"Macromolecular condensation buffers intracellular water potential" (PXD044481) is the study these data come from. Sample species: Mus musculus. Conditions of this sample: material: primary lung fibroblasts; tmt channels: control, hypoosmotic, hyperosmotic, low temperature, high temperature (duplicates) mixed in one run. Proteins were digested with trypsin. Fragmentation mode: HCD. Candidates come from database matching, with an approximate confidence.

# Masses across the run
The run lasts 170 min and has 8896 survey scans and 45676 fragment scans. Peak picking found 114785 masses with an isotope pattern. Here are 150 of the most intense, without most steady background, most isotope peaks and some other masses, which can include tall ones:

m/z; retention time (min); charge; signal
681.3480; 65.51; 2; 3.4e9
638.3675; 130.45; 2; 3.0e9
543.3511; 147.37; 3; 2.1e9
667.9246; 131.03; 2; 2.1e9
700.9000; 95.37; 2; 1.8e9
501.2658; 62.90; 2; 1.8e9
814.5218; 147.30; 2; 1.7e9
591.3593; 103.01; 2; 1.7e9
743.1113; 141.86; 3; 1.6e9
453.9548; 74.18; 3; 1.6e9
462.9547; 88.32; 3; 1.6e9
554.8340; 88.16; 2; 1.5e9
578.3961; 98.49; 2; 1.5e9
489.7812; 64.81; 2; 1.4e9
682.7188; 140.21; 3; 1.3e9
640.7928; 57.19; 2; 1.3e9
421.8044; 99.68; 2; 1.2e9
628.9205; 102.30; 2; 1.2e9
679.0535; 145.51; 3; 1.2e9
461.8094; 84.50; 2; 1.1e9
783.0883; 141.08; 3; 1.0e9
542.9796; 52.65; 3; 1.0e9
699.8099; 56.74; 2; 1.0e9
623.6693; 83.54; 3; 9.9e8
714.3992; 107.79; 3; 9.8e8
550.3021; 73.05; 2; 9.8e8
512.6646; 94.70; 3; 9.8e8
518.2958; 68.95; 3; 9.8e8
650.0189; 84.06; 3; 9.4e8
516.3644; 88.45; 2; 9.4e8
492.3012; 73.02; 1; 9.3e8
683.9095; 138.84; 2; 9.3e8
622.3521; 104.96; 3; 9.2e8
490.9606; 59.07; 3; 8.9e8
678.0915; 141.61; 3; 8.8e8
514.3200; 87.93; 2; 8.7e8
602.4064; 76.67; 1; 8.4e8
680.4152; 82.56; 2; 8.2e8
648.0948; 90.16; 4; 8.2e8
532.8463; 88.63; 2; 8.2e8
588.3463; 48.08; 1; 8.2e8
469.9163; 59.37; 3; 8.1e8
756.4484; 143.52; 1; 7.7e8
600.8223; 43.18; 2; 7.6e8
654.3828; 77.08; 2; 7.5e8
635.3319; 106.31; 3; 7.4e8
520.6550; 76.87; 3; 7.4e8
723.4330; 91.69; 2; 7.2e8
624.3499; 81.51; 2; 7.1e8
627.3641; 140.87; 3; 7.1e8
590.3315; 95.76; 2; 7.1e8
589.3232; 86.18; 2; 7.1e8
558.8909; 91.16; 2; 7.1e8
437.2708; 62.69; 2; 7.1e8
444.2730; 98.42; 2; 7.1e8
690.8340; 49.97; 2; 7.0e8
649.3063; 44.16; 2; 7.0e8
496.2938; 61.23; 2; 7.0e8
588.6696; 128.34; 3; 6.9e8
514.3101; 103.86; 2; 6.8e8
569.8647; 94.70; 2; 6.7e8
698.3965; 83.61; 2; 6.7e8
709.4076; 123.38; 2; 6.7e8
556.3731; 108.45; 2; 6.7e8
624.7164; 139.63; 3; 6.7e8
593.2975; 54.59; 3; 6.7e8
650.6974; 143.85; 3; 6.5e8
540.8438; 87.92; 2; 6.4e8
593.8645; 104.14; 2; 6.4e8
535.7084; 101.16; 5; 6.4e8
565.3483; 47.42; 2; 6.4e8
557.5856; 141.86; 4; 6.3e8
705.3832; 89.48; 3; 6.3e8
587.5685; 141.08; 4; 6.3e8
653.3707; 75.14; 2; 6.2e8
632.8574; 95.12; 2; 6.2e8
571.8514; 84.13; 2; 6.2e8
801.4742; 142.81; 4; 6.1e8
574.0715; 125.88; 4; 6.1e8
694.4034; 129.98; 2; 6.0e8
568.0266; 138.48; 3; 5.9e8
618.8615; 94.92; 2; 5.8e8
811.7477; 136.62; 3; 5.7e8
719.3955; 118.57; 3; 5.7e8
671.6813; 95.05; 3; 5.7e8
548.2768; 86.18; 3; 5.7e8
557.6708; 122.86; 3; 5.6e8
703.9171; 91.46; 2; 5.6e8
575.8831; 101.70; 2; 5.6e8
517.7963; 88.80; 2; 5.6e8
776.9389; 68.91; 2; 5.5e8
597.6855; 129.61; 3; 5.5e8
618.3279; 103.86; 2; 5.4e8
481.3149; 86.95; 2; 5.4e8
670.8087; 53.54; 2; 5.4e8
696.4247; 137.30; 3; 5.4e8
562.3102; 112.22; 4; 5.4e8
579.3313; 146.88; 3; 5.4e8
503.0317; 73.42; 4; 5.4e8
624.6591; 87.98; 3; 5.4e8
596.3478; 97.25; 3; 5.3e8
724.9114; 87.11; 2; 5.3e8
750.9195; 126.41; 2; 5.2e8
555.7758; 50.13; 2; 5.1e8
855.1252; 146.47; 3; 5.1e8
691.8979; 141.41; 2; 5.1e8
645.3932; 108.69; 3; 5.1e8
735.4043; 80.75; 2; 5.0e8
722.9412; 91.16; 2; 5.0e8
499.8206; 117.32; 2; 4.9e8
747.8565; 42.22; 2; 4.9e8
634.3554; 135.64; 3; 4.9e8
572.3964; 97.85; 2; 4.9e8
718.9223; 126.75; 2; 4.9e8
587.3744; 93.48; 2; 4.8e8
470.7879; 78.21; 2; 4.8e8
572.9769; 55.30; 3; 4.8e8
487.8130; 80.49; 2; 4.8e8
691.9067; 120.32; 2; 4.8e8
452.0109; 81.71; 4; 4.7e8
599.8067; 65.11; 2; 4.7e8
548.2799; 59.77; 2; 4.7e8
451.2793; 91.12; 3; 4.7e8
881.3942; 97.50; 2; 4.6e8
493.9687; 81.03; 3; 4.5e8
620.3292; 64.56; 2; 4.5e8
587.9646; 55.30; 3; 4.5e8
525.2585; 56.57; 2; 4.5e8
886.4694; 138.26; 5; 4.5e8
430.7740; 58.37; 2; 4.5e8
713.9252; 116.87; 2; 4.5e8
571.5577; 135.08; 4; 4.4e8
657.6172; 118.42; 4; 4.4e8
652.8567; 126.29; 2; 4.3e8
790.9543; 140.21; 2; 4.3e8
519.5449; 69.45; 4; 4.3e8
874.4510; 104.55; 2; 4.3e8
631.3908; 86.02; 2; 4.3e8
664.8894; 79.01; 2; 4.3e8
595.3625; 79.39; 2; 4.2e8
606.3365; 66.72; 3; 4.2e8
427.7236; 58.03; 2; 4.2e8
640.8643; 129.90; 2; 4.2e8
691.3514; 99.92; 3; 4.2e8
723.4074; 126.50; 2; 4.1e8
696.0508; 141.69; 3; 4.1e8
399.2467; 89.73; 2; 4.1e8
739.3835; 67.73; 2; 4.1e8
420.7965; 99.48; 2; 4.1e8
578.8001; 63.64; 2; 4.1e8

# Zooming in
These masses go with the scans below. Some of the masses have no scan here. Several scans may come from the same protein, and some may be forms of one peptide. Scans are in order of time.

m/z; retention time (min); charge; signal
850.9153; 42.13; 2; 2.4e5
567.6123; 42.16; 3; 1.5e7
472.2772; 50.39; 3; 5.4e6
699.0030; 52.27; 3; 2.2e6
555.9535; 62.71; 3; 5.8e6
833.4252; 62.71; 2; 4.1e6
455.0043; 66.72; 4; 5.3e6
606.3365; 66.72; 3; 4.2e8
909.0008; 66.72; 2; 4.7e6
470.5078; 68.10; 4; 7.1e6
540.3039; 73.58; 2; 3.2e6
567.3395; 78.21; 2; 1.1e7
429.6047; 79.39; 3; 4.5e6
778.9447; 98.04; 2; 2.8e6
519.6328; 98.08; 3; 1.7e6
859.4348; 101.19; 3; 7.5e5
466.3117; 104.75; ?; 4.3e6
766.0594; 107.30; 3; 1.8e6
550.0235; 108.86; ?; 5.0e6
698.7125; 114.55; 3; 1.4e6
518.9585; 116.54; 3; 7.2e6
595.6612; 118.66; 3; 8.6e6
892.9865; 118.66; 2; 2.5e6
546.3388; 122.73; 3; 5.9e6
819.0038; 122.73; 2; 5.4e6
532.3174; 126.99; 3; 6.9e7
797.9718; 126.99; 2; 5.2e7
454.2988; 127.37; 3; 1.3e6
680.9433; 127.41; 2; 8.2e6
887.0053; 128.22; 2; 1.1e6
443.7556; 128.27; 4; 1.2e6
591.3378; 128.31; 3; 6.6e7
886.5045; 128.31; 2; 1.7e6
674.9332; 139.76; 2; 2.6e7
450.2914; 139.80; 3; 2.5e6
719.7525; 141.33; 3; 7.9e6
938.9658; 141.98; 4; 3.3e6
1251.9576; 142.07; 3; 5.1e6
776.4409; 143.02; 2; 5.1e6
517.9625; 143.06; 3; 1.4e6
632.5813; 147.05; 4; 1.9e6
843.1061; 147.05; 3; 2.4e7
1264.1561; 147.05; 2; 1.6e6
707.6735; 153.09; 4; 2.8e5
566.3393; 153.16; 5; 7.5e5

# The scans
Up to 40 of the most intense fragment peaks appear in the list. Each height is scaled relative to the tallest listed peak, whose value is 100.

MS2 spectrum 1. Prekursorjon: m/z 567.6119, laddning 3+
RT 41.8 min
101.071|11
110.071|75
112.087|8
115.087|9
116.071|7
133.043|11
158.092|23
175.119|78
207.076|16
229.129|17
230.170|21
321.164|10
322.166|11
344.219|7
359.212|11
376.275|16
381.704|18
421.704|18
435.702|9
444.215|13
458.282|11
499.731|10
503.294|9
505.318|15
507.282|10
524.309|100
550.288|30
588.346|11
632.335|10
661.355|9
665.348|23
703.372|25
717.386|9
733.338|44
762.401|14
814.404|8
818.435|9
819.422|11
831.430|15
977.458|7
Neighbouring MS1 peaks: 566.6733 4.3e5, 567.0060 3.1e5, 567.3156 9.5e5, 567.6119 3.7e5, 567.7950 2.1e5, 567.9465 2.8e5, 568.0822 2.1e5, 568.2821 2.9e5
Interpretation: (tmt)-EVC(cam)DHQAEQLSR
Confidence: very strong
Source protein: Cytospin-B (Specc1, Q5SXY1)
Fragment assignments: 101.07 = Imm-Q, 110.07 = Imm-H, 112.09 = Imm-R-NH3, 133.04 = Imm-C(cam), 158.09 = y1-NH3, 175.12 = y1, 230.17 = tag ion, 359.21 = b1, 435.70 = b5²⁺, 458.28 = b2, 499.73 = b6²⁺, 503.29 = y4, 632.34 = y5, 703.37 = y6, 733.34 = b4, 814.40 = y7-NH3, 831.43 = y7

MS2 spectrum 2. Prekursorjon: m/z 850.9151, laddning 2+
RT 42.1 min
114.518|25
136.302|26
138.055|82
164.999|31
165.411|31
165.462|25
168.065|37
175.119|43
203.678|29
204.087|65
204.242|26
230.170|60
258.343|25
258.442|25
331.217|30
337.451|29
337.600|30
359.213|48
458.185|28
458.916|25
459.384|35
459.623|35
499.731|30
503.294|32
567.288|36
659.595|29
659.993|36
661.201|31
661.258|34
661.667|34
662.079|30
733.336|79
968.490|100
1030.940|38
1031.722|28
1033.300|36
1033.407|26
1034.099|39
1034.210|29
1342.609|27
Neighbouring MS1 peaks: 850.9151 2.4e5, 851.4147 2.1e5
Same neutral mass as scan 1, at another charge and at about the same time. Recurring here: scan 1's b1, b4, b6²⁺, y1 and y4.
Interpretation: (tmt)-EVC(cam)DHQAEQLSR
Confidence: strong
Source protein: Cytospin-B (Specc1, Q5SXY1)
Fragment assignments: 175.12 = y1, 230.17 = tag ion, 331.22 = a1, 359.21 = b1, 499.73 = b6²⁺, 503.29 = y4, 733.34 = b4, 968.49 = y8, 1342.61 = y11

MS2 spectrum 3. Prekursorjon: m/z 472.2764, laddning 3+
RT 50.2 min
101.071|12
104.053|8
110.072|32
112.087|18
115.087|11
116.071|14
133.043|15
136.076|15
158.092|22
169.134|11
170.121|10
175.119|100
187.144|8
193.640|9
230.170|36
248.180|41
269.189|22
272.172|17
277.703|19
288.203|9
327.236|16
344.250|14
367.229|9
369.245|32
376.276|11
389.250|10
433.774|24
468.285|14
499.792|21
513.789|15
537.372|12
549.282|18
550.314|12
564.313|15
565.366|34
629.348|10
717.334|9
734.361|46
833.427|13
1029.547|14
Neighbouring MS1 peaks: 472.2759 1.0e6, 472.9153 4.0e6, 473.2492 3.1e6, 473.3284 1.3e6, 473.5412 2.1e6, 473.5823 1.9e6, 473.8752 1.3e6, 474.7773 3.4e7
Interpretation: (tmt)-RPVVGQC(cam)TIR
Confidence: very strong
Source protein: Dysferlin (Dysf, Q9ESD7)
Fragment assignments: 101.07 = Imm-Q, 112.09 = Imm-R-NH3, 133.04 = Imm-C(cam), 158.09 = y1-NH3, 175.12 = y1, 193.64 = b1²⁺, 230.17 = tag ion, 288.20 = y2, 389.25 = y3, 433.77 = b6²⁺, 513.79 = b7²⁺, 549.28 = y4, 564.31 = b8²⁺, 565.37 = b3-NH3, 717.33 = y6-NH3, 734.36 = y6, 833.43 = y7, 1029.55 = y9

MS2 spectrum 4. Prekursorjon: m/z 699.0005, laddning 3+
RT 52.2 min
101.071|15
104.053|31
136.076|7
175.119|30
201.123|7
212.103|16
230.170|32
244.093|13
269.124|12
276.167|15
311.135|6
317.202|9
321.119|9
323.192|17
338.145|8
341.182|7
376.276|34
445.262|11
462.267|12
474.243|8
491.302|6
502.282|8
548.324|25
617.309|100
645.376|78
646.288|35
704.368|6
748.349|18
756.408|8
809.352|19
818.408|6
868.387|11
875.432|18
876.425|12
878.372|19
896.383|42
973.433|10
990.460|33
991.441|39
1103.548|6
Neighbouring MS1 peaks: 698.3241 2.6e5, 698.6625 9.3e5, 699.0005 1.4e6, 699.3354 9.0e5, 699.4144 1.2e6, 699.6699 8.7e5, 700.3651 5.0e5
Interpretation: (tmt)-EDGDYSPNGSAQPGDK(tmt)
Confidence: very strong
Source protein: 2-oxoadipate dehydrogenase complex component E1 (Dhtkd1, A2ATU0)
Fragment assignments: 101.07 = Imm-Q, 136.08 = Imm-Y, 230.17 = tag ion, 269.12 = int(PNG), 323.19 = y4²⁺, 376.28 = y1, 474.24 = b2, 491.30 = y2, 548.32 = y3, 645.38 = y4, 646.29 = b4, 756.41 = y5-NH3, 809.35 = b5, 868.39 = a6, 878.37 = b6-H2O, 896.38 = b6

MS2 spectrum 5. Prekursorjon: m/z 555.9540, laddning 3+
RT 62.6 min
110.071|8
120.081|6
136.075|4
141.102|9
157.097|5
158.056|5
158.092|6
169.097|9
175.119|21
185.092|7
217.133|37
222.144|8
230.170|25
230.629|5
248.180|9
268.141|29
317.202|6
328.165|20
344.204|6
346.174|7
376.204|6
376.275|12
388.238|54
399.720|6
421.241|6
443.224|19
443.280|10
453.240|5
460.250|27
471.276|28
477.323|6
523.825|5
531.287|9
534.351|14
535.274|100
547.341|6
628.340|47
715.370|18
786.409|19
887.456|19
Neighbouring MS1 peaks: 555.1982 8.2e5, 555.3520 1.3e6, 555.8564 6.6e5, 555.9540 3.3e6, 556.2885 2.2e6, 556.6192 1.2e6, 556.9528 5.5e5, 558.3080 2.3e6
Interpretation: (tmt)-SAM(ox)PFTASPAPSTR
Confidence: very strong
Source protein: PDZ and LIM domain protein 1 (Pdlim1, O70400)
Fragment assignments: 120.08 = Imm-F, 141.10 = int(PA-CO), 157.10 = int(SP-CO), 158.09 = y1-NH3, 169.10 = int(PA), 175.12 = y1, 185.09 = int(SP), 230.17 = tag ion, 230.63 = y4²⁺, 317.20 = b1, 346.17 = y3-NH3, 388.24 = b2, 443.22 = y4-NH3, 460.25 = y4, 471.28 = b3-CH4SO, 531.29 = y5, 535.27 = b3, 628.34 = y6, 715.37 = y7, 786.41 = y8, 887.46 = y9

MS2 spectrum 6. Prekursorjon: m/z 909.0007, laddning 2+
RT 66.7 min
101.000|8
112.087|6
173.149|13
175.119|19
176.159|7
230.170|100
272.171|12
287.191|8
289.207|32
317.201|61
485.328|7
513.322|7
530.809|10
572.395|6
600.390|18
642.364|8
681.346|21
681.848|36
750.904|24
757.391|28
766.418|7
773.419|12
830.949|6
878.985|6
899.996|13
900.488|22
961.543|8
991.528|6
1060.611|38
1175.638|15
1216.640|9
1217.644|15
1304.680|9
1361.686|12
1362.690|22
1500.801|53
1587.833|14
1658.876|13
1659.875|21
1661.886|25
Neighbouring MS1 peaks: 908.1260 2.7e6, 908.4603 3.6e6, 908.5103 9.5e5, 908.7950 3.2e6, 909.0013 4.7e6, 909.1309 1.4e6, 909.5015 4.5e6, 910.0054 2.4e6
Interpretation: (tmt)-SPVEDVC(cam)TAK(tmt)PR
Confidence: very strong
Source protein: Antithrombin-III (SERPINC1, P41361, Bos taurus), a common contaminant
Fragment assignments: 112.09 = Imm-R-NH3, 175.12 = y1, 230.17 = tag ion, 272.17 = y2, 289.21 = a1, 317.20 = b1, 485.33 = a3, 513.32 = b3, 530.81 = y7²⁺, 642.36 = b4, 750.90 = y11²⁺, 757.39 = b5, 773.42 = b10²⁺, 900.00 = p-H2O²⁺, 900.49 = p-NH3²⁺, 961.54 = y6, 1060.61 = y7, 1175.64 = y8, 1304.68 = y9, 1500.80 = y11

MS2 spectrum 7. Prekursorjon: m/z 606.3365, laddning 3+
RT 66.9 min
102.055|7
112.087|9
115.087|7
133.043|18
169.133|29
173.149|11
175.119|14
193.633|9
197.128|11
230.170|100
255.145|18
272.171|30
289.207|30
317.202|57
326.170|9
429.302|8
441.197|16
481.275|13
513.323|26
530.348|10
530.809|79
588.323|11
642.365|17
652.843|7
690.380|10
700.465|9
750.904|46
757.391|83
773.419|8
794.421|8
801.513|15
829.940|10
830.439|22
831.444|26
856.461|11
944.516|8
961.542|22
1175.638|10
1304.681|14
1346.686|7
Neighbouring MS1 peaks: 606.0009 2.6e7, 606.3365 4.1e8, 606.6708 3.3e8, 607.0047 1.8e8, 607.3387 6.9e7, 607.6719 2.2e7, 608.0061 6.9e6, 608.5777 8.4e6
The same neutral mass as scan 6, in a different charge state and at about the same time. Shared peaks include scan 6's b10²⁺, y1, y2, y6, y7²⁺, y8, y9 and y11²⁺.
Interpretation: (tmt)-SPVEDVC(cam)TAK(tmt)PR
Confidence: very strong
Source protein: Antithrombin-III (SERPINC1, P41361, Bos taurus), a common contaminant
Fragment assignments: 102.06 = Imm-E, 112.09 = Imm-R-NH3, 133.04 = Imm-C(cam), 169.13 = int(PV-CO), 175.12 = y1, 197.13 = int(PV), 230.17 = tag ion, 255.15 = y2-NH3, 272.17 = y2, 289.21 = a1, 317.20 = b1, 326.17 = int(PVE), 429.30 = int(AK(tmt)), 441.20 = int(PVED), 481.28 = y6²⁺, 513.32 = b3, 530.35 = int(TAK(tmt)), 530.81 = y7²⁺, 588.32 = y8²⁺, 642.37 = b4, 652.84 = y9²⁺, 690.38 = int(C(cam)TAK(tmt)), 700.47 = y4, 750.90 = y11²⁺, 757.39 = b5, 773.42 = b10²⁺, 801.51 = y5, 856.46 = b6, 944.52 = y6-NH3, 961.54 = y6, 1175.64 = y8, 1304.68 = y9

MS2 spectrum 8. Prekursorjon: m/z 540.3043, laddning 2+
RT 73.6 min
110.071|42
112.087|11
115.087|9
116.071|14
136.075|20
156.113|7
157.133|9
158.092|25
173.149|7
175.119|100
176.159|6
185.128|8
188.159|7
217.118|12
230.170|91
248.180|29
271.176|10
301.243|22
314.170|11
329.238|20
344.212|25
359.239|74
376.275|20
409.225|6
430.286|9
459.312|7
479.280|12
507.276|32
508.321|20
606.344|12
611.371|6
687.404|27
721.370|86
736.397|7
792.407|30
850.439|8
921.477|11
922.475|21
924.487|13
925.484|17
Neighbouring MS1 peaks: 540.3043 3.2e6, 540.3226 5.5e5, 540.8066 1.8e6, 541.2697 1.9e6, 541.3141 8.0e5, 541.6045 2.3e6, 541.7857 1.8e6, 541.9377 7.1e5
Interpretation: (tmt)-NYVDALR
Confidence: very strong
Source protein: Rho guanine nucleotide exchange factor 10 (Arhgef10, Q8C033)
Fragment assignments: 112.09 = Imm-R-NH3, 136.08 = Imm-Y, 157.13 = int(AL-CO), 158.09 = y1-NH3, 175.12 = y1, 185.13 = int(AL), 230.17 = tag ion, 271.18 = y2-NH3, 344.21 = b1, 359.24 = y3, 479.28 = a2, 507.28 = b2, 606.34 = b3, 721.37 = b4, 736.40 = y6, 792.41 = b5

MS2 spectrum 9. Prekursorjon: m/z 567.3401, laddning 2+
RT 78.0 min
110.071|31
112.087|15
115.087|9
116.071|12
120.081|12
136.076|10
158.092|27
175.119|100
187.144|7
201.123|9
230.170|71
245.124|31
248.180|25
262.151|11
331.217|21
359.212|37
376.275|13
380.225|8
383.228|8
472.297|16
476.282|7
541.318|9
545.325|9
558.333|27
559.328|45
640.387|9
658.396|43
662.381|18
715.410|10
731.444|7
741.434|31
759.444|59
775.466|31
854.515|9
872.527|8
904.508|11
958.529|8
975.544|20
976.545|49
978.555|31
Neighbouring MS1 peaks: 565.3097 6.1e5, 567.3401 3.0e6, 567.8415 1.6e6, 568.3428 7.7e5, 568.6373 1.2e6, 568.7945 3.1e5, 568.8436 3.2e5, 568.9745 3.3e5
Interpretation: (tmt)-ELSVTISR
Confidence: very strong
Source protein: Cytospin-B (Specc1, Q5SXY1)
Fragment assignments: 112.09 = Imm-R-NH3, 158.09 = y1-NH3, 175.12 = y1, 201.12 = int(LS), 230.17 = tag ion, 245.12 = y2-NH3, 262.15 = y2, 331.22 = a1, 359.21 = b1, 472.30 = b2, 476.28 = y4, 541.32 = b3-H2O, 558.33 = p-H2O²⁺, 559.33 = b3, 640.39 = b4-H2O, 658.40 = b4, 662.38 = y6, 731.44 = a5, 741.43 = b5-H2O, 759.44 = b5, 775.47 = y7, 854.52 = b6-H2O, 872.53 = b6

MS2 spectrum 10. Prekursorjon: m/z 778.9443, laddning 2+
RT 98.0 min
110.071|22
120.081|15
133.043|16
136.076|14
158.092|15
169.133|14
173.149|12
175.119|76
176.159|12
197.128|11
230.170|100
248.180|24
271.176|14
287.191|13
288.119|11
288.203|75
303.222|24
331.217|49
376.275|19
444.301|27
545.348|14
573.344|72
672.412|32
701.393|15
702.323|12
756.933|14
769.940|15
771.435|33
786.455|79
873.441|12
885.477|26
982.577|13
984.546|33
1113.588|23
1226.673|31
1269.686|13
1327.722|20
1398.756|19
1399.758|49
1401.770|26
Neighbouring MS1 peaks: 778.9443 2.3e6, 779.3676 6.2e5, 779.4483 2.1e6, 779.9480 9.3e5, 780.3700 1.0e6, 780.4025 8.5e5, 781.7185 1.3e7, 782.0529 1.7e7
Interpretation: (tmt)-TLEVNPVTGEIR
Confidence: very strong
Source protein: MKIAA1621 protein (Pcdhb17, Q80TB2)
Fragment assignments: 158.09 = y1-NH3, 169.13 = int(PV-CO), 175.12 = y1, 197.13 = int(PV), 230.17 = tag ion, 271.18 = y2-NH3, 288.12 = int(TGE), 288.20 = y2, 303.22 = a1, 331.22 = b1, 444.30 = b2, 545.35 = a3, 573.34 = b3, 672.41 = b4, 769.94 = p-H2O²⁺, 771.44 = y7, 786.46 = b5, 885.48 = y8, 982.58 = b7, 984.55 = y9, 1113.59 = y10, 1226.67 = y11, 1269.69 = b10

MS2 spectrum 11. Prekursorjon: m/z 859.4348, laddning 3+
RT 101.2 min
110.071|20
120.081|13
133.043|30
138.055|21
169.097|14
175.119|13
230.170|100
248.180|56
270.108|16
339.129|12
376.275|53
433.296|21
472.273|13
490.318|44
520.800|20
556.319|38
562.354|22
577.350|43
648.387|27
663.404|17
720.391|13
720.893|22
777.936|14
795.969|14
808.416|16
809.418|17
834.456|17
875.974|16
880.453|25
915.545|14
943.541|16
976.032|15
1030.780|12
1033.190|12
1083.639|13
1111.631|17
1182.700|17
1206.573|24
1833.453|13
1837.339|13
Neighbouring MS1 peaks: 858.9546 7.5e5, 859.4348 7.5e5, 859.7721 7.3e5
Interpretation: (tmt)-REVESLPAVC(cam)PNDGC(cam)TWK(tmt)
Confidence: strong
Source protein: TNF receptor-associated factor 2 (Traf2, P39429)
Fragment assignments: 133.04 = Imm-C(cam), 230.17 = tag ion, 376.28 = y1, 472.27 = b6²⁺, 520.80 = b7²⁺, 556.32 = b8²⁺, 562.35 = y2, 663.40 = y3, 880.45 = y5, 915.55 = a6, 943.54 = b6, 1083.64 = a8, 1111.63 = b8, 1206.57 = y8

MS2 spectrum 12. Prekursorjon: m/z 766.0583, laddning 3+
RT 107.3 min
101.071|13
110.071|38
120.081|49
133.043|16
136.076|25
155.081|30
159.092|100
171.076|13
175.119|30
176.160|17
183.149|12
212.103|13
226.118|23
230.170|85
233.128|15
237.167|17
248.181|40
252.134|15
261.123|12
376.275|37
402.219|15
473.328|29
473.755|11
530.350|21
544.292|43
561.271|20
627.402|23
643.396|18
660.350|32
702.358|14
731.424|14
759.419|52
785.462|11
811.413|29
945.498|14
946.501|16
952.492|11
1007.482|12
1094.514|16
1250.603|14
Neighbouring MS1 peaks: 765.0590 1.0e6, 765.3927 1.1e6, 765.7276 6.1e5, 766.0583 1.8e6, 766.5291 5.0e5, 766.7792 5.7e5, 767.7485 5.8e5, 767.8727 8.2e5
Interpretation: no peptide assigned

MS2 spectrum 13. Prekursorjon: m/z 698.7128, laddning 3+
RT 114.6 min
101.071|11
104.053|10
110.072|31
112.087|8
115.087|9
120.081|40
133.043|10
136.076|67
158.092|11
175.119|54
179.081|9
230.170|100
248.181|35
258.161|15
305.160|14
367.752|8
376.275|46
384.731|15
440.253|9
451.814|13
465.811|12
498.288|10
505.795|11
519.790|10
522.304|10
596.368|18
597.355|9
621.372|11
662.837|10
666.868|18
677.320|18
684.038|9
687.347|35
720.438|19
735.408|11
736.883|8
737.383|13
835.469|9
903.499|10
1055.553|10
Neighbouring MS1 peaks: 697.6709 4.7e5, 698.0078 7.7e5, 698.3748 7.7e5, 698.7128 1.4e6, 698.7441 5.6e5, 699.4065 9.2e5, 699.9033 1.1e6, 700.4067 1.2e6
Interpretation: (tmt)-ERVTPPEGYDVVTVFR picked at isotope +1
Confidence: strong
Source protein: PDZ and LIM domain protein 1 (Pdlim1, O70400)
Fragment assignments: 112.09 = Imm-R-NH3, 120.08 = Imm-F, 136.08 = Imm-Y, 158.09 = y1-NH3, 175.12 = y1, 230.17 = tag ion, 258.16 = b2²⁺, 305.16 = y2-NH3, 498.29 = b2-NH3, 519.79 = b7²⁺, 522.30 = y4, 596.37 = b3-H2O, 597.36 = b3-NH3, 621.37 = y5, 687.35 = b10²⁺, 720.44 = y6, 736.88 = b11²⁺, 737.38 = b11²⁺+i, 835.47 = y7, 1055.55 = y9

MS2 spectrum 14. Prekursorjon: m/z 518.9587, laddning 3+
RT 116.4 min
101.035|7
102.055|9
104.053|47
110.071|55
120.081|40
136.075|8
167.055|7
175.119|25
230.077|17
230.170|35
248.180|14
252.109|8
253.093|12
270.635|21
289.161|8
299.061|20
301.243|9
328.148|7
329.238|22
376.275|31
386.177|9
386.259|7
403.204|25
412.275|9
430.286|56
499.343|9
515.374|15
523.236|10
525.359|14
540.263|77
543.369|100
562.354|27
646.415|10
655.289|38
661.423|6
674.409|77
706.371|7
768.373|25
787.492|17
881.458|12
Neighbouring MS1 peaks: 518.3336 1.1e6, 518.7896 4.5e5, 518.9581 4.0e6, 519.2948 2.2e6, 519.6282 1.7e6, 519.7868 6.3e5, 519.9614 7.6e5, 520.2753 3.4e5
Interpretation: (tmt)-VTLMLLDHNNR
Confidence: very strong
Source protein: TNF receptor-associated factor 2 (Traf2, P39429)
Fragment assignments: 104.05 = Imm-M, 110.07 = Imm-H, 175.12 = y1, 230.17 = tag ion, 252.11 = int(HN), 253.09 = int(DH), 270.64 = y4²⁺, 289.16 = y2, 301.24 = a1, 328.15 = y5²⁺, 329.24 = b1, 386.18 = y3-NH3, 403.20 = y3, 412.28 = b2-H2O, 430.29 = b2, 515.37 = a3, 523.24 = y4-NH3, 525.36 = b3-H2O, 540.26 = y4, 543.37 = b3, 646.42 = a4, 655.29 = y5, 674.41 = b4, 768.37 = y6, 787.49 = b5, 881.46 = y7

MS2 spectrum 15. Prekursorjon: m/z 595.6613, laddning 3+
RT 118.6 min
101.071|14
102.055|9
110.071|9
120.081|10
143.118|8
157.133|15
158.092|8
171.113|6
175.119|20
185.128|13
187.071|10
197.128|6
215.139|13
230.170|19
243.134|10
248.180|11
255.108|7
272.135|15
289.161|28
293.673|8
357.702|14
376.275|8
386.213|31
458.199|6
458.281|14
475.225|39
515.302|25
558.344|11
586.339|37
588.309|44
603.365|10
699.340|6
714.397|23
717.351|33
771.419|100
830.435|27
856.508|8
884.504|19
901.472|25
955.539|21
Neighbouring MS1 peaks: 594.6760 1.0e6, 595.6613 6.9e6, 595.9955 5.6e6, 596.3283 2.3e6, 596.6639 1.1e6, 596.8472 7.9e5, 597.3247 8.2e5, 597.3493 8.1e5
Interpretation: (tmt)-LDGAQGLALEIGENR
Confidence: very strong
Source protein: PIH1 domain-containing protein 1 (Pih1d1, Q9CQJ2)
Fragment assignments: 101.07 = Imm-Q, 102.06 = Imm-E, 143.12 = int(GL-CO), 157.13 = int(LA-CO), 158.09 = y1-NH3, 171.11 = int(GL), 175.12 = y1, 185.13 = int(LA), 187.07 = int(GE), 215.14 = int(LE-CO), 230.17 = tag ion, 243.13 = int(LE), 272.14 = y2-NH3, 289.16 = y2, 458.20 = y4-NH3, 458.28 = b2, 475.23 = y4, 515.30 = b3, 558.34 = a4, 586.34 = b4, 588.31 = y5, 699.34 = y6-H2O, 714.40 = b5, 717.35 = y6, 771.42 = b6, 830.44 = y7, 856.51 = a7, 884.50 = b7, 901.47 = y8, 955.54 = b8

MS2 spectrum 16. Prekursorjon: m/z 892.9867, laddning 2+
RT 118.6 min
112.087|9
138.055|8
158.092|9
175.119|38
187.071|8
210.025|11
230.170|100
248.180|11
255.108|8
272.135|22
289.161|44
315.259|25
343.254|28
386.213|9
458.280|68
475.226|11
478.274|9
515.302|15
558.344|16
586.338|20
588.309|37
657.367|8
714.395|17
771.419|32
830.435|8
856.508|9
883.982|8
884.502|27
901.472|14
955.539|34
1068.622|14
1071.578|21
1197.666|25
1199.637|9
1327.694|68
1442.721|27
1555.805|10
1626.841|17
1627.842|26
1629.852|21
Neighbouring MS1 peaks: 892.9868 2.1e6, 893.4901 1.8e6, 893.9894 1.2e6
The same neutral mass as scan 15, at another charge and at about the same time. The peaks in common include scan 15's b7, b8, y1, y2, y4, y5, y7 and y8.
Interpretation: (tmt)-LDGAQGLALEIGENR
Confidence: very strong
Source protein: PIH1 domain-containing protein 1 (Pih1d1, Q9CQJ2)
Fragment assignments: 112.09 = Imm-R-NH3, 158.09 = y1-NH3, 175.12 = y1, 187.07 = int(GE), 230.17 = tag ion, 272.14 = y2-NH3, 289.16 = y2, 315.26 = a1, 343.25 = b1, 458.28 = b2, 475.23 = y4, 515.30 = b3, 558.34 = a4, 586.34 = b4, 588.31 = y5, 714.40 = b5, 771.42 = b6, 830.44 = y7, 856.51 = a7, 883.98 = p-H2O²⁺, 884.50 = b7, 901.47 = y8, 955.54 = b8, 1068.62 = b9, 1071.58 = y10, 1197.67 = b10, 1199.64 = y11, 1327.69 = y13, 1442.72 = y14

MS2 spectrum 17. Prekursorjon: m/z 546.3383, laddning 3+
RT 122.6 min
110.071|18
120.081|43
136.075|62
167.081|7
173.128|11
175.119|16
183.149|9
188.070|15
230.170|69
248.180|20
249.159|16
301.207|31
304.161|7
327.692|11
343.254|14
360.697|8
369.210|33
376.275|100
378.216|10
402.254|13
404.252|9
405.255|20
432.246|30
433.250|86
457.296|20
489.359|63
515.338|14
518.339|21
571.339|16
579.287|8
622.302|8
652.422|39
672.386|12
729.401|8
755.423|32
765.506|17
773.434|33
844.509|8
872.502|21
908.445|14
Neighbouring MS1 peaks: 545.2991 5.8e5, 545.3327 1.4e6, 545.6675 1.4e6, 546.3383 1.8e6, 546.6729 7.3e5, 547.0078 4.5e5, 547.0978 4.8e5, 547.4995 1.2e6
Interpretation: (tmt)-LNNTTVLYLK(tmt)
Confidence: very strong
Source protein: Ras-related GTP-binding protein C (Rragc, Q99K70) (or a close relative)
Fragment assignments: 136.08 = Imm-Y, 230.17 = tag ion, 343.25 = b1, 376.28 = y1, 457.30 = b2, 489.36 = y2, 571.34 = b3, 652.42 = y3, 672.39 = b4, 755.42 = b5-H2O, 765.51 = y4, 773.43 = b5, 844.51 = a6, 872.50 = b6

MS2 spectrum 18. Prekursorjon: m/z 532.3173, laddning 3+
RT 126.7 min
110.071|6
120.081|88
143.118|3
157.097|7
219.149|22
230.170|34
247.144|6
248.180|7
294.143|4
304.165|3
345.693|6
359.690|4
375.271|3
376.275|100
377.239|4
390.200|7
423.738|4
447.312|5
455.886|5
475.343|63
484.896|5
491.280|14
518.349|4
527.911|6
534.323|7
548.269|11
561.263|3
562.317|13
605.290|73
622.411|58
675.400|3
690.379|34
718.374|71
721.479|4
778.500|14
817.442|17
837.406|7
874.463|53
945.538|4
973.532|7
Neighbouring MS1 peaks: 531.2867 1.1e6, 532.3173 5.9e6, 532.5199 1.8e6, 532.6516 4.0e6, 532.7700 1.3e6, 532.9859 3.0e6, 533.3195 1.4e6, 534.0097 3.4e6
Interpretation: (tmt)-C(cam)GTGIVGVFVK(tmt)
Confidence: very strong
Source protein: PDZ and LIM domain protein 1 (Pdlim1, O70400)
Fragment assignments: 120.08 = Imm-F, 157.10 = int(VG), 219.15 = int(VF-CO), 230.17 = tag ion, 247.14 = int(VF), 304.17 = int(GVF), 376.28 = y1, 390.20 = b1, 475.34 = y2, 548.27 = b3, 605.29 = b4, 622.41 = y3, 690.38 = a5, 718.37 = b5, 721.48 = y4, 778.50 = y5, 817.44 = b6, 874.46 = b7, 945.54 = a8, 973.53 = b8

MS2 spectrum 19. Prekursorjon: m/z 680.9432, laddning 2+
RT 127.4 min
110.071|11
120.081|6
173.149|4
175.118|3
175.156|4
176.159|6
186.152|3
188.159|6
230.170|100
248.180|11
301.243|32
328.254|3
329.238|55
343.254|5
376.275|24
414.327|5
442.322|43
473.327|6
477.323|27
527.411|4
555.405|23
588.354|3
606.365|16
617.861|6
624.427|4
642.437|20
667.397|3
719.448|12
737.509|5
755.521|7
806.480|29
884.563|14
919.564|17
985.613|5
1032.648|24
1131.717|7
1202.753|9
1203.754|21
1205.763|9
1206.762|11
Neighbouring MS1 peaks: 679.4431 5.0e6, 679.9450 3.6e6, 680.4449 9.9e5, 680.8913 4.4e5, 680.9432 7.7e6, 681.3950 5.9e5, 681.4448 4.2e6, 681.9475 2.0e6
Interpretation: (tmt)-VLLSLETK(tmt)
Confidence: very strong
Source protein: Dysferlin (Dysf, Q9ESD7)
Fragment assignments: 230.17 = tag ion, 301.24 = a1, 329.24 = b1, 376.28 = y1, 414.33 = a2, 442.32 = b2, 477.32 = y2, 527.41 = a3, 555.41 = b3, 588.35 = y3-H2O, 606.37 = y3, 624.43 = b4-H2O, 642.44 = b4, 719.45 = y4, 737.51 = b5-H2O, 755.52 = b5, 806.48 = y5, 884.56 = b6, 919.56 = y6, 985.61 = b7, 1032.65 = y7

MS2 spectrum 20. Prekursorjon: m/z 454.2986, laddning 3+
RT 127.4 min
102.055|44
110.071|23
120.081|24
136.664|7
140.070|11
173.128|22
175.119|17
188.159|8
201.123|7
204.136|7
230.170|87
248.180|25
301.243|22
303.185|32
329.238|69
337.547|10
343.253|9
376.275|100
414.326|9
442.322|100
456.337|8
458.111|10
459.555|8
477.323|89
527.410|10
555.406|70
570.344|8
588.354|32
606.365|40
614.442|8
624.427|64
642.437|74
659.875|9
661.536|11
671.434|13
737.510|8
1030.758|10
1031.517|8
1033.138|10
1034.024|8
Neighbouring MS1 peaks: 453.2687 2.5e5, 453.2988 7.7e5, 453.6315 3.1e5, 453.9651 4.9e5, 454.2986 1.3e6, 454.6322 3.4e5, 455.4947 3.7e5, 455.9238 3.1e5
Same neutral mass as scan 19, at another charge and at about the same time. The peaks in common include that scan's b1, b2, b3, b4, y1, y2 and y3.
Interpretation: (tmt)-VLLSLETK(tmt)
Confidence: very strong
Source protein: Dysferlin (Dysf, Q9ESD7)
Fragment assignments: 102.06 = Imm-E, 173.13 = int(LS-CO), 201.12 = int(LS), 230.17 = tag ion, 301.24 = a1, 329.24 = b1, 376.28 = y1, 414.33 = a2, 442.32 = b2, 477.32 = y2, 527.41 = a3, 555.41 = b3, 588.35 = y3-H2O, 606.37 = y3, 614.44 = a4, 624.43 = b4-H2O, 642.44 = b4, 737.51 = b5-H2O

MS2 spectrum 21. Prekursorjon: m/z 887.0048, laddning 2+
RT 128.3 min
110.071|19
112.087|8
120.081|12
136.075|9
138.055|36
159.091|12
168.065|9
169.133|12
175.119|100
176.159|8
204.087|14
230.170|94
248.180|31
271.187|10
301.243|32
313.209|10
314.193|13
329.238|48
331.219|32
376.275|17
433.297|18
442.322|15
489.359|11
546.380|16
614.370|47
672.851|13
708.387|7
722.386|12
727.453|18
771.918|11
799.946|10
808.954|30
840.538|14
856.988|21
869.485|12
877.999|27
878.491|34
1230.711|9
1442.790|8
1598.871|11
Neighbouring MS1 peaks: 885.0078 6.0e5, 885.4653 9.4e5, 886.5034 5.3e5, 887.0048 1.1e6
Interpretation: (tmt)-VLGDLIFNQPDRR picked at isotope +1
Confidence: strong
Lower-ranked matches: (tmt)-VLGDLIFNQ(deam)PDRR - very weak
Source protein: Dephospho-CoA kinase domain-containing protein (Dcakd, Q8BHC4)
Fragment assignments under the best match: 112.09 = Imm-R-NH3, 120.08 = Imm-F, 175.12 = y1, 230.17 = tag ion, 301.24 = a1, 313.21 = y2-H2O, 314.19 = y2-NH3, 329.24 = b1, 331.22 = y2, 442.32 = b2, 614.37 = b4, 722.39 = y12²⁺, 727.45 = b5, 840.54 = b6

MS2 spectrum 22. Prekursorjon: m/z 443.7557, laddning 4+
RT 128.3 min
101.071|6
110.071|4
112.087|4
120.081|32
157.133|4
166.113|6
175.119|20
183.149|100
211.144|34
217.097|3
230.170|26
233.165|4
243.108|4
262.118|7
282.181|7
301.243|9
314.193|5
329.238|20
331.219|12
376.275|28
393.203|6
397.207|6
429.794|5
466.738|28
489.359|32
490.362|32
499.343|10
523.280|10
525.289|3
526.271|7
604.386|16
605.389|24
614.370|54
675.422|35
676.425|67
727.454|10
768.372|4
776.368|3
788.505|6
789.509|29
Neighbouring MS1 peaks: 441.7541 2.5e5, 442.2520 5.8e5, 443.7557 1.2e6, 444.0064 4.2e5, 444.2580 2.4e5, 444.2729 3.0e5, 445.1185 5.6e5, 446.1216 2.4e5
Interpretation: (tmt)-VLGDLIFNQPDRR
Confidence: very strong
Source protein: Dephospho-CoA kinase domain-containing protein (Dcakd, Q8BHC4)
Fragment assignments: 101.07 = Imm-Q, 112.09 = Imm-R-NH3, 120.08 = Imm-F, 166.11 = y2²⁺, 175.12 = y1, 230.17 = tag ion, 301.24 = a1, 314.19 = y2-NH3, 329.24 = b1, 331.22 = y2, 393.20 = y6²⁺, 466.74 = y7²⁺, 499.34 = b3, 523.28 = y8²⁺, 525.29 = y4-H2O, 526.27 = y4-NH3, 614.37 = b4, 727.45 = b5, 768.37 = y6-NH3

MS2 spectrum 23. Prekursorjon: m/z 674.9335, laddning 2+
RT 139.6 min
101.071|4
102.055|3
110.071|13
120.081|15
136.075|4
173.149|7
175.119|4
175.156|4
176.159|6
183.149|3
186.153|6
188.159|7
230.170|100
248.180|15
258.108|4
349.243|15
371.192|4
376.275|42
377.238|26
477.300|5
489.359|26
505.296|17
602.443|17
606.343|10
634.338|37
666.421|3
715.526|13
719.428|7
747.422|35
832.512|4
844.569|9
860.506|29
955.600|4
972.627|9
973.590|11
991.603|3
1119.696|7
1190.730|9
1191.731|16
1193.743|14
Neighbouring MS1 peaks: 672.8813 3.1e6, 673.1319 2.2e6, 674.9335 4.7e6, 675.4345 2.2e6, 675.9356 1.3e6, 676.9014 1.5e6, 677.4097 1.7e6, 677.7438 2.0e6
Interpretation: (tmt)-FQELLLK(tmt)
Confidence: very strong
Source protein: PIH1 domain-containing protein 1 (Pih1d1, Q9CQJ2)
Fragment assignments: 101.07 = Imm-Q, 102.06 = Imm-E, 120.08 = Imm-F, 230.17 = tag ion, 258.11 = int(QE), 349.24 = a1, 371.19 = int(QEL), 376.28 = y1, 377.24 = b1, 477.30 = a2, 489.36 = y2, 505.30 = b2, 602.44 = y3, 606.34 = a3, 634.34 = b3, 666.42 = p-NH3²⁺, 715.53 = y4, 719.43 = a4, 747.42 = b4, 832.51 = a5, 844.57 = y5, 860.51 = b5, 972.63 = y6, 973.59 = b6

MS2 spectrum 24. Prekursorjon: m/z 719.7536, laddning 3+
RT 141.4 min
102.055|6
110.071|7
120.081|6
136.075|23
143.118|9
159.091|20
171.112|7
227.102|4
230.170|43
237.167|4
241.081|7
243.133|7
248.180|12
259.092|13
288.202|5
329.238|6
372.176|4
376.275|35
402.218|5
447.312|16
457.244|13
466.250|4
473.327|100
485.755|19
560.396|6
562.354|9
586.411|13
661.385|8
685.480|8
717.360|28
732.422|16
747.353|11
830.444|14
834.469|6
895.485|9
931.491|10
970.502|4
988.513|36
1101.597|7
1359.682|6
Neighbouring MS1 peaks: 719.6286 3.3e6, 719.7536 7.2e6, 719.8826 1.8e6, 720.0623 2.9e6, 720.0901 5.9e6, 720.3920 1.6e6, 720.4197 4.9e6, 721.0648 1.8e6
Interpretation: (tmt)-VEGSDITGIEEIVIPK(tmt)
Confidence: very strong
Source protein: Small ribosomal subunit protein mS39 (Ptcd3, Q14C51)
Fragment assignments: 102.06 = Imm-E, 143.12 = int(GI-CO), 171.11 = int(GI), 230.17 = tag ion, 237.17 = y2²⁺, 241.08 = int(EE-H2O), 243.13 = int(IE), 259.09 = int(EE), 329.24 = b1, 372.18 = int(IEE), 376.28 = y1, 473.33 = y2, 586.41 = y3, 685.48 = y4, 717.36 = b5, 830.44 = b6, 931.49 = b7, 970.50 = b8-H2O, 988.51 = b8, 1101.60 = b9, 1359.68 = b11

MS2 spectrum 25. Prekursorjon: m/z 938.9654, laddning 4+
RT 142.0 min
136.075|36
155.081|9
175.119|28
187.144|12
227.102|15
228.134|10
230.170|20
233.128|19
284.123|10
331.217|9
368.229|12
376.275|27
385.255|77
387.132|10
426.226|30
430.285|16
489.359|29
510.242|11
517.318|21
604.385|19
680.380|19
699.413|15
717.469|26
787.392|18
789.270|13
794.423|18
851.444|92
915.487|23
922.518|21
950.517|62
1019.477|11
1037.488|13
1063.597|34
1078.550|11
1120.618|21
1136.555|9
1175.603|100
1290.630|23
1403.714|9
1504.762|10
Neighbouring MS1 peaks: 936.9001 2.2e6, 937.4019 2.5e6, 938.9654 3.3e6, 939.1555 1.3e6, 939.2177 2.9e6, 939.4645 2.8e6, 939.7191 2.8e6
Interpretation: (tmt)-TVSYNGVLGPEC(cam)GTEDINLTLDPYSENSIPLR
Confidence: very strong
Source protein: Protein-glutamine gamma-glutamyltransferase 2 (Tgm2, P21981)
Fragment assignments: 136.08 = Imm-Y, 155.08 = int(GP), 175.12 = y1, 227.10 = int(PE), 228.13 = int(IN), 230.17 = tag ion, 284.12 = int(GPE), 331.22 = b1, 368.23 = y3-NH3, 385.26 = y3, 387.13 = int(PEC(cam)), 430.29 = b2, 517.32 = b3, 680.38 = b4, 699.41 = y6, 794.42 = b5, 851.44 = b6, 915.49 = y8, 922.52 = a7, 950.52 = b7, 1063.60 = b8, 1078.55 = y9, 1120.62 = b9, 1175.60 = y10, 1290.63 = y11, 1403.71 = y12, 1504.76 = y13

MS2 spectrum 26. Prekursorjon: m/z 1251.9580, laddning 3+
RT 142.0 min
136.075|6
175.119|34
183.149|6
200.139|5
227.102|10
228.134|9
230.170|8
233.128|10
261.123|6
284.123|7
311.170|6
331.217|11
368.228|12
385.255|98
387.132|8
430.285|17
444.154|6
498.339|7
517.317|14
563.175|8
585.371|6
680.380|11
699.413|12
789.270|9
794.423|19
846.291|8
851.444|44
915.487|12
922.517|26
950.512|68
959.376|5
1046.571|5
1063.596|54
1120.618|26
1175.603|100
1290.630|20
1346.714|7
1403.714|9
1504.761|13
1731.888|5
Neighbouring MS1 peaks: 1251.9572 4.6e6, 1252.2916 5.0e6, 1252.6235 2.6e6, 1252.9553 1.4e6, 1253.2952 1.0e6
Interpretation: (tmt)-TVSYNGVLGPEC(cam)GTEDINLTLDPYSENSIPLR picked at isotope +1
Confidence: very strong
Source protein: Protein-glutamine gamma-glutamyltransferase 2 (Tgm2, P21981)
Fragment assignments: 136.08 = Imm-Y, 175.12 = y1, 200.14 = int(IN-CO), 227.10 = int(PE), 228.13 = int(IN), 230.17 = tag ion, 233.13 = int(PY-CO), 261.12 = int(PY), 284.12 = int(GPE), 331.22 = b1, 368.23 = y3-NH3, 385.26 = y3, 387.13 = int(PEC(cam)), 430.29 = b2, 444.15 = int(GPEC(cam)), 498.34 = y4, 517.32 = b3, 585.37 = y5, 680.38 = b4, 699.41 = y6, 794.42 = b5, 851.44 = b6, 915.49 = y8, 922.52 = a7, 950.51 = b7, 1046.57 = b8-NH3, 1063.60 = b8, 1120.62 = b9, 1175.60 = y10, 1290.63 = y11, 1346.71 = b11, 1403.71 = y12, 1504.76 = y13, 1731.89 = y15

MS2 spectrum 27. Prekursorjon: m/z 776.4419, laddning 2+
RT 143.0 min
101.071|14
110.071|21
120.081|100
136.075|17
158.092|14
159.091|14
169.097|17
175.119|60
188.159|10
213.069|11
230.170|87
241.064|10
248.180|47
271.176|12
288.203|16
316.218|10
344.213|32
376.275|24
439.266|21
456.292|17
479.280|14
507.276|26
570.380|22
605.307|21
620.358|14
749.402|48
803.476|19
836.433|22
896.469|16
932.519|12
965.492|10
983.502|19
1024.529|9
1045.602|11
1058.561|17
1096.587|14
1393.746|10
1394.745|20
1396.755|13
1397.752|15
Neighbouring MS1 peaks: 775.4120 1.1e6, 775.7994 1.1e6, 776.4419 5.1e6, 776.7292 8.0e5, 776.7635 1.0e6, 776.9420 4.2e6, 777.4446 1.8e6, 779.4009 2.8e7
Interpretation: (tmt)-NYIESFLPALR
Confidence: very strong
Source protein: Selenocysteine-specific elongation factor (Eefsec, Q9JHW4)
Fragment assignments: 120.08 = Imm-F, 136.08 = Imm-Y, 158.09 = y1-NH3, 169.10 = int(PA), 175.12 = y1, 230.17 = tag ion, 271.18 = y2-NH3, 288.20 = y2, 316.22 = a1, 344.21 = b1, 439.27 = y4-NH3, 456.29 = y4, 479.28 = a2, 507.28 = b2, 620.36 = b3, 749.40 = b4, 803.48 = y7, 836.43 = b5, 932.52 = y8, 965.49 = b6-H2O, 983.50 = b6, 1045.60 = y9, 1096.59 = b7

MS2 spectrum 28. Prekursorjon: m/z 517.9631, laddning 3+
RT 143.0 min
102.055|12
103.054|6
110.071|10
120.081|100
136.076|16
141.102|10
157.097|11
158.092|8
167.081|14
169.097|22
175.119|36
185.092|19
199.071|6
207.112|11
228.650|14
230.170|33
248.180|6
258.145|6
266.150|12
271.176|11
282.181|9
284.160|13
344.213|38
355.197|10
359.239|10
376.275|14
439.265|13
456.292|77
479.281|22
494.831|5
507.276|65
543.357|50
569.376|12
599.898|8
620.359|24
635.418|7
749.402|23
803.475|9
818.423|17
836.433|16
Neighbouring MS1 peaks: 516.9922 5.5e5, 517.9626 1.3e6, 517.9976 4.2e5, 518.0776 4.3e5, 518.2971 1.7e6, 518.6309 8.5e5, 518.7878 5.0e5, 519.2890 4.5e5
Same neutral mass as scan 27, at another charge and at about the same time. Recurring here: scan 27's b1, b2, b3, b4, b5, y1, y4 and y7.
Interpretation: (tmt)-NYIESFLPALR
Confidence: very strong
Source protein: Selenocysteine-specific elongation factor (Eefsec, Q9JHW4)
Fragment assignments: 102.06 = Imm-E, 120.08 = Imm-F, 136.08 = Imm-Y, 141.10 = int(PA-CO), 158.09 = y1-NH3, 169.10 = int(PA), 175.12 = y1, 228.65 = y4²⁺, 230.17 = tag ion, 271.18 = y2-NH3, 282.18 = int(LPA), 344.21 = b1, 359.24 = y3, 439.27 = y4-NH3, 456.29 = y4, 479.28 = a2, 507.28 = b2, 569.38 = y5, 620.36 = b3, 749.40 = b4, 803.48 = y7, 818.42 = b5-H2O, 836.43 = b5

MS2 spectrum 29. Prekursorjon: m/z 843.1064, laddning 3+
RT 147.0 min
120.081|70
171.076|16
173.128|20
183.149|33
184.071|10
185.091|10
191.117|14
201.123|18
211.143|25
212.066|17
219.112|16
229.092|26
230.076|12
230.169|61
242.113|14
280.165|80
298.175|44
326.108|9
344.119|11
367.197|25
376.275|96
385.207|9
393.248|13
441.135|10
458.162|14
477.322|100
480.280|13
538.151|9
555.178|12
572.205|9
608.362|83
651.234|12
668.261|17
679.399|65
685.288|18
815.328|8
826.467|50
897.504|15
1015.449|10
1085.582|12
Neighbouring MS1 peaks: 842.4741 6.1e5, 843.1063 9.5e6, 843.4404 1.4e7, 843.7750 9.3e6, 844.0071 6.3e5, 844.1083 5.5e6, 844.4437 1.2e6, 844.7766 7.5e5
Interpretation: NNNDNIFLSPLSISTAFAMTK(tmt)
Confidence: very strong
Source protein: Antithrombin-III (SERPINC1, P41361, Bos taurus), a common contaminant
Fragment assignments: 120.08 = Imm-F, 173.13 = int(LS-CO), 183.15 = int(PL-CO), 185.09 = int(SP), 191.12 = int(AF-CO), 201.12 = int(LS), 211.14 = int(PL), 212.07 = b2-NH3, 219.11 = int(AF), 229.09 = b2, 230.08 = int(ND), 230.17 = tag ion, 280.17 = int(LSP-H2O), 298.18 = int(LSP), 326.11 = b3-NH3, 344.12 = int(NND), 376.28 = y1, 385.21 = int(SPLS), 441.14 = b4-NH3, 458.16 = b4, 477.32 = y2, 555.18 = b5-NH3, 572.21 = b5, 608.36 = y3, 668.26 = b6-NH3, 679.40 = y4, 685.29 = b6, 815.33 = b7-NH3, 826.47 = y5, 897.50 = y6, 1015.45 = b9-NH3, 1085.58 = y8

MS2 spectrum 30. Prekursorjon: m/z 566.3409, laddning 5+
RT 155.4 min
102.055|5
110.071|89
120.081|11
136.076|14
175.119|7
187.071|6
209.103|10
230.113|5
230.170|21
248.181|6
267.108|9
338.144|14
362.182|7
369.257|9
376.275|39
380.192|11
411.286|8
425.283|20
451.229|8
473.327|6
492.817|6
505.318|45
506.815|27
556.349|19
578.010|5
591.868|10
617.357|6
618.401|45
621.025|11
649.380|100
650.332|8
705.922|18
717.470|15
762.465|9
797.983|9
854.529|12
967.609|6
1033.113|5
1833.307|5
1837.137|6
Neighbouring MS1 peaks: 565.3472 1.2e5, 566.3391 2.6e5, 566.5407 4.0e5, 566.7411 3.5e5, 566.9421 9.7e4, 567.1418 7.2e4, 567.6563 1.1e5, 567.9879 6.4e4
Interpretation: (tmt)-K(tmt)YVYVADILAHEIHVLEK(tmt)
Confidence: very strong
Source protein: Serum paraoxonase/arylesterase 2 (Pon2, Q62086)
Fragment assignments: 102.06 = Imm-E, 110.07 = Imm-H, 136.08 = Imm-Y, 187.07 = int(AD), 209.10 = int(AH), 230.17 = tag ion, 267.11 = int(HE), 338.14 = int(AHE), 362.18 = int(HEI-H2O), 376.28 = y1, 380.19 = int(HEI), 425.28 = b3²⁺, 451.23 = int(LAHE), 505.32 = y2, 506.82 = b4²⁺, 556.35 = b5²⁺, 578.01 = b11³⁺, 591.87 = b6²⁺, 617.36 = y8²⁺, 618.40 = y3, 621.03 = b12³⁺, 649.38 = b7²⁺, 705.92 = b8²⁺, 717.47 = y4, 762.47 = b9²⁺, 797.98 = b10²⁺, 854.53 = y5, 967.61 = y6

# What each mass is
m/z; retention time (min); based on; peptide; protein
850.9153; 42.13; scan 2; (tmt)-EVC(cam)DHQAEQLSR; Specc1
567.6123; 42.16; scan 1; (tmt)-EVC(cam)DHQAEQLSR; Specc1
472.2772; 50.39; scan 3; (tmt)-RPVVGQC(cam)TIR; Dysf
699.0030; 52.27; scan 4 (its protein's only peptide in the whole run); (tmt)-EDGDYSPNGSAQPGDK(tmt); Dhtkd1 (rests on one peptide)
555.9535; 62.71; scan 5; (tmt)-SAM(ox)PFTASPAPSTR; Pdlim1
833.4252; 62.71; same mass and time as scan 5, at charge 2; (tmt)-SAM(ox)PFTASPAPSTR; Pdlim1
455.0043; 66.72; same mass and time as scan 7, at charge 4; (tmt)-SPVEDVC(cam)TAK(tmt)PR; SERPINC1 of Bos taurus, a contaminant
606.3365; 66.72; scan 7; (tmt)-SPVEDVC(cam)TAK(tmt)PR; SERPINC1 of Bos taurus, a contaminant
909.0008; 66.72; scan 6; (tmt)-SPVEDVC(cam)TAK(tmt)PR; SERPINC1 of Bos taurus, a contaminant
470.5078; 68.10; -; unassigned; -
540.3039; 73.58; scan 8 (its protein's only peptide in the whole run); (tmt)-NYVDALR; Arhgef10 (rests on one peptide)
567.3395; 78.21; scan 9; (tmt)-ELSVTISR; Specc1
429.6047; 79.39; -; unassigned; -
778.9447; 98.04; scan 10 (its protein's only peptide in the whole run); (tmt)-TLEVNPVTGEIR; Pcdhb17 (rests on one peptide)
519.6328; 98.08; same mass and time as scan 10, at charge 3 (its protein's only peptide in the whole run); (tmt)-TLEVNPVTGEIR; Pcdhb17 (rests on one peptide)
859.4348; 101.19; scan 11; (tmt)-REVESLPAVC(cam)PNDGC(cam)TWK(tmt); Traf2
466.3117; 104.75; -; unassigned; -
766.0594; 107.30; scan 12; unassigned; -
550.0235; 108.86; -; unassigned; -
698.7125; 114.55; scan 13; (tmt)-ERVTPPEGYDVVTVFR picked at isotope +1; Pdlim1
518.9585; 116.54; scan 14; (tmt)-VTLMLLDHNNR; Traf2
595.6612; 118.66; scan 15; (tmt)-LDGAQGLALEIGENR; Pih1d1
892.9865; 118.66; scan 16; (tmt)-LDGAQGLALEIGENR; Pih1d1
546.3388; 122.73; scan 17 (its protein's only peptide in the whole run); (tmt)-LNNTTVLYLK(tmt); Rragc (or a close relative) (rests on one peptide)
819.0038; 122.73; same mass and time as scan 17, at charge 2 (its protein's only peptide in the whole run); (tmt)-LNNTTVLYLK(tmt); Rragc (or a close relative) (rests on one peptide)
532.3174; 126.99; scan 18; (tmt)-C(cam)GTGIVGVFVK(tmt); Pdlim1
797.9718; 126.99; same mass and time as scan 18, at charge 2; (tmt)-C(cam)GTGIVGVFVK(tmt); Pdlim1
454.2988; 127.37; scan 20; (tmt)-VLLSLETK(tmt); Dysf
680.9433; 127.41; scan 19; (tmt)-VLLSLETK(tmt); Dysf
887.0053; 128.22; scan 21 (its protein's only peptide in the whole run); (tmt)-VLGDLIFNQPDRR picked at isotope +1; Dcakd (rests on one peptide)
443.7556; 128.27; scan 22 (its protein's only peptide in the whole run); (tmt)-VLGDLIFNQPDRR; Dcakd (rests on one peptide)
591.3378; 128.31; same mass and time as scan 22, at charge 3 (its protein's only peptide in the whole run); (tmt)-VLGDLIFNQPDRR; Dcakd (rests on one peptide)
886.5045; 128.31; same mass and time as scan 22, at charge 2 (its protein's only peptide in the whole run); (tmt)-VLGDLIFNQPDRR; Dcakd (rests on one peptide)
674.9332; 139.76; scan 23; (tmt)-FQELLLK(tmt); Pih1d1
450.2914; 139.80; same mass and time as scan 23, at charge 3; (tmt)-FQELLLK(tmt); Pih1d1
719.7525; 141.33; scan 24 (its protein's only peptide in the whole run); (tmt)-VEGSDITGIEEIVIPK(tmt); Ptcd3 (rests on one peptide)
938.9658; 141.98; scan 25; (tmt)-TVSYNGVLGPEC(cam)GTEDINLTLDPYSENSIPLR; Tgm2
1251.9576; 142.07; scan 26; (tmt)-TVSYNGVLGPEC(cam)GTEDINLTLDPYSENSIPLR picked at isotope +1; Tgm2
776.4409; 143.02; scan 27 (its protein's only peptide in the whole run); (tmt)-NYIESFLPALR; Eefsec (rests on one peptide)
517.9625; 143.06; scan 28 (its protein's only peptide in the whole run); (tmt)-NYIESFLPALR; Eefsec (rests on one peptide)
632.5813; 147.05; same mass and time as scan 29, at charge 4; NNNDNIFLSPLSISTAFAMTK(tmt); SERPINC1 of Bos taurus, a contaminant
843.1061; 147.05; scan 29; NNNDNIFLSPLSISTAFAMTK(tmt); SERPINC1 of Bos taurus, a contaminant
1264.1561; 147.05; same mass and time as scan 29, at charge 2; NNNDNIFLSPLSISTAFAMTK(tmt); SERPINC1 of Bos taurus, a contaminant
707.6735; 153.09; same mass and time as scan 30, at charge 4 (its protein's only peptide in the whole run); (tmt)-K(tmt)YVYVADILAHEIHVLEK(tmt); Pon2 (rests on one peptide)
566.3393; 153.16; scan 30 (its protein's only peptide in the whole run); (tmt)-K(tmt)YVYVADILAHEIHVLEK(tmt); Pon2 (rests on one peptide)

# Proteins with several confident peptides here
- Scans 1, 2 and 9: 2 peptides of Cytospin-B (Specc1, Q5SXY1). These scans cover residues 109-116 and 631-642 of its 1067 residues.
- Scans 3, 19 and 20: 2 peptides of Dysferlin (Dysf, Q9ESD7). These scans cover residues 558-565 and 1424-1433 of its 2090 residues.
- Scans 5, 13 and 18: 3 peptides of PDZ and LIM domain protein 1 (Pdlim1, O70400). These scans cover residues 123-136, 261-271 and 311-326 of its 327 residues.
- Scans 6, 7 and 29: 2 peptides of Antithrombin-III (SERPINC1, P41361, Bos taurus), a common contaminant. These scans cover residues 35-46 and 104-124 of its 465 residues.
- Scans 11 and 14: 2 peptides of TNF receptor-associated factor 2 (Traf2, P39429). These scans cover residues 98-115 and 430-440 of its 501 residues.
- Scans 15, 16 and 23: 2 peptides of PIH1 domain-containing protein 1 (Pih1d1, Q9CQJ2). These scans cover residues 24-30 and 229-243 of its 290 residues.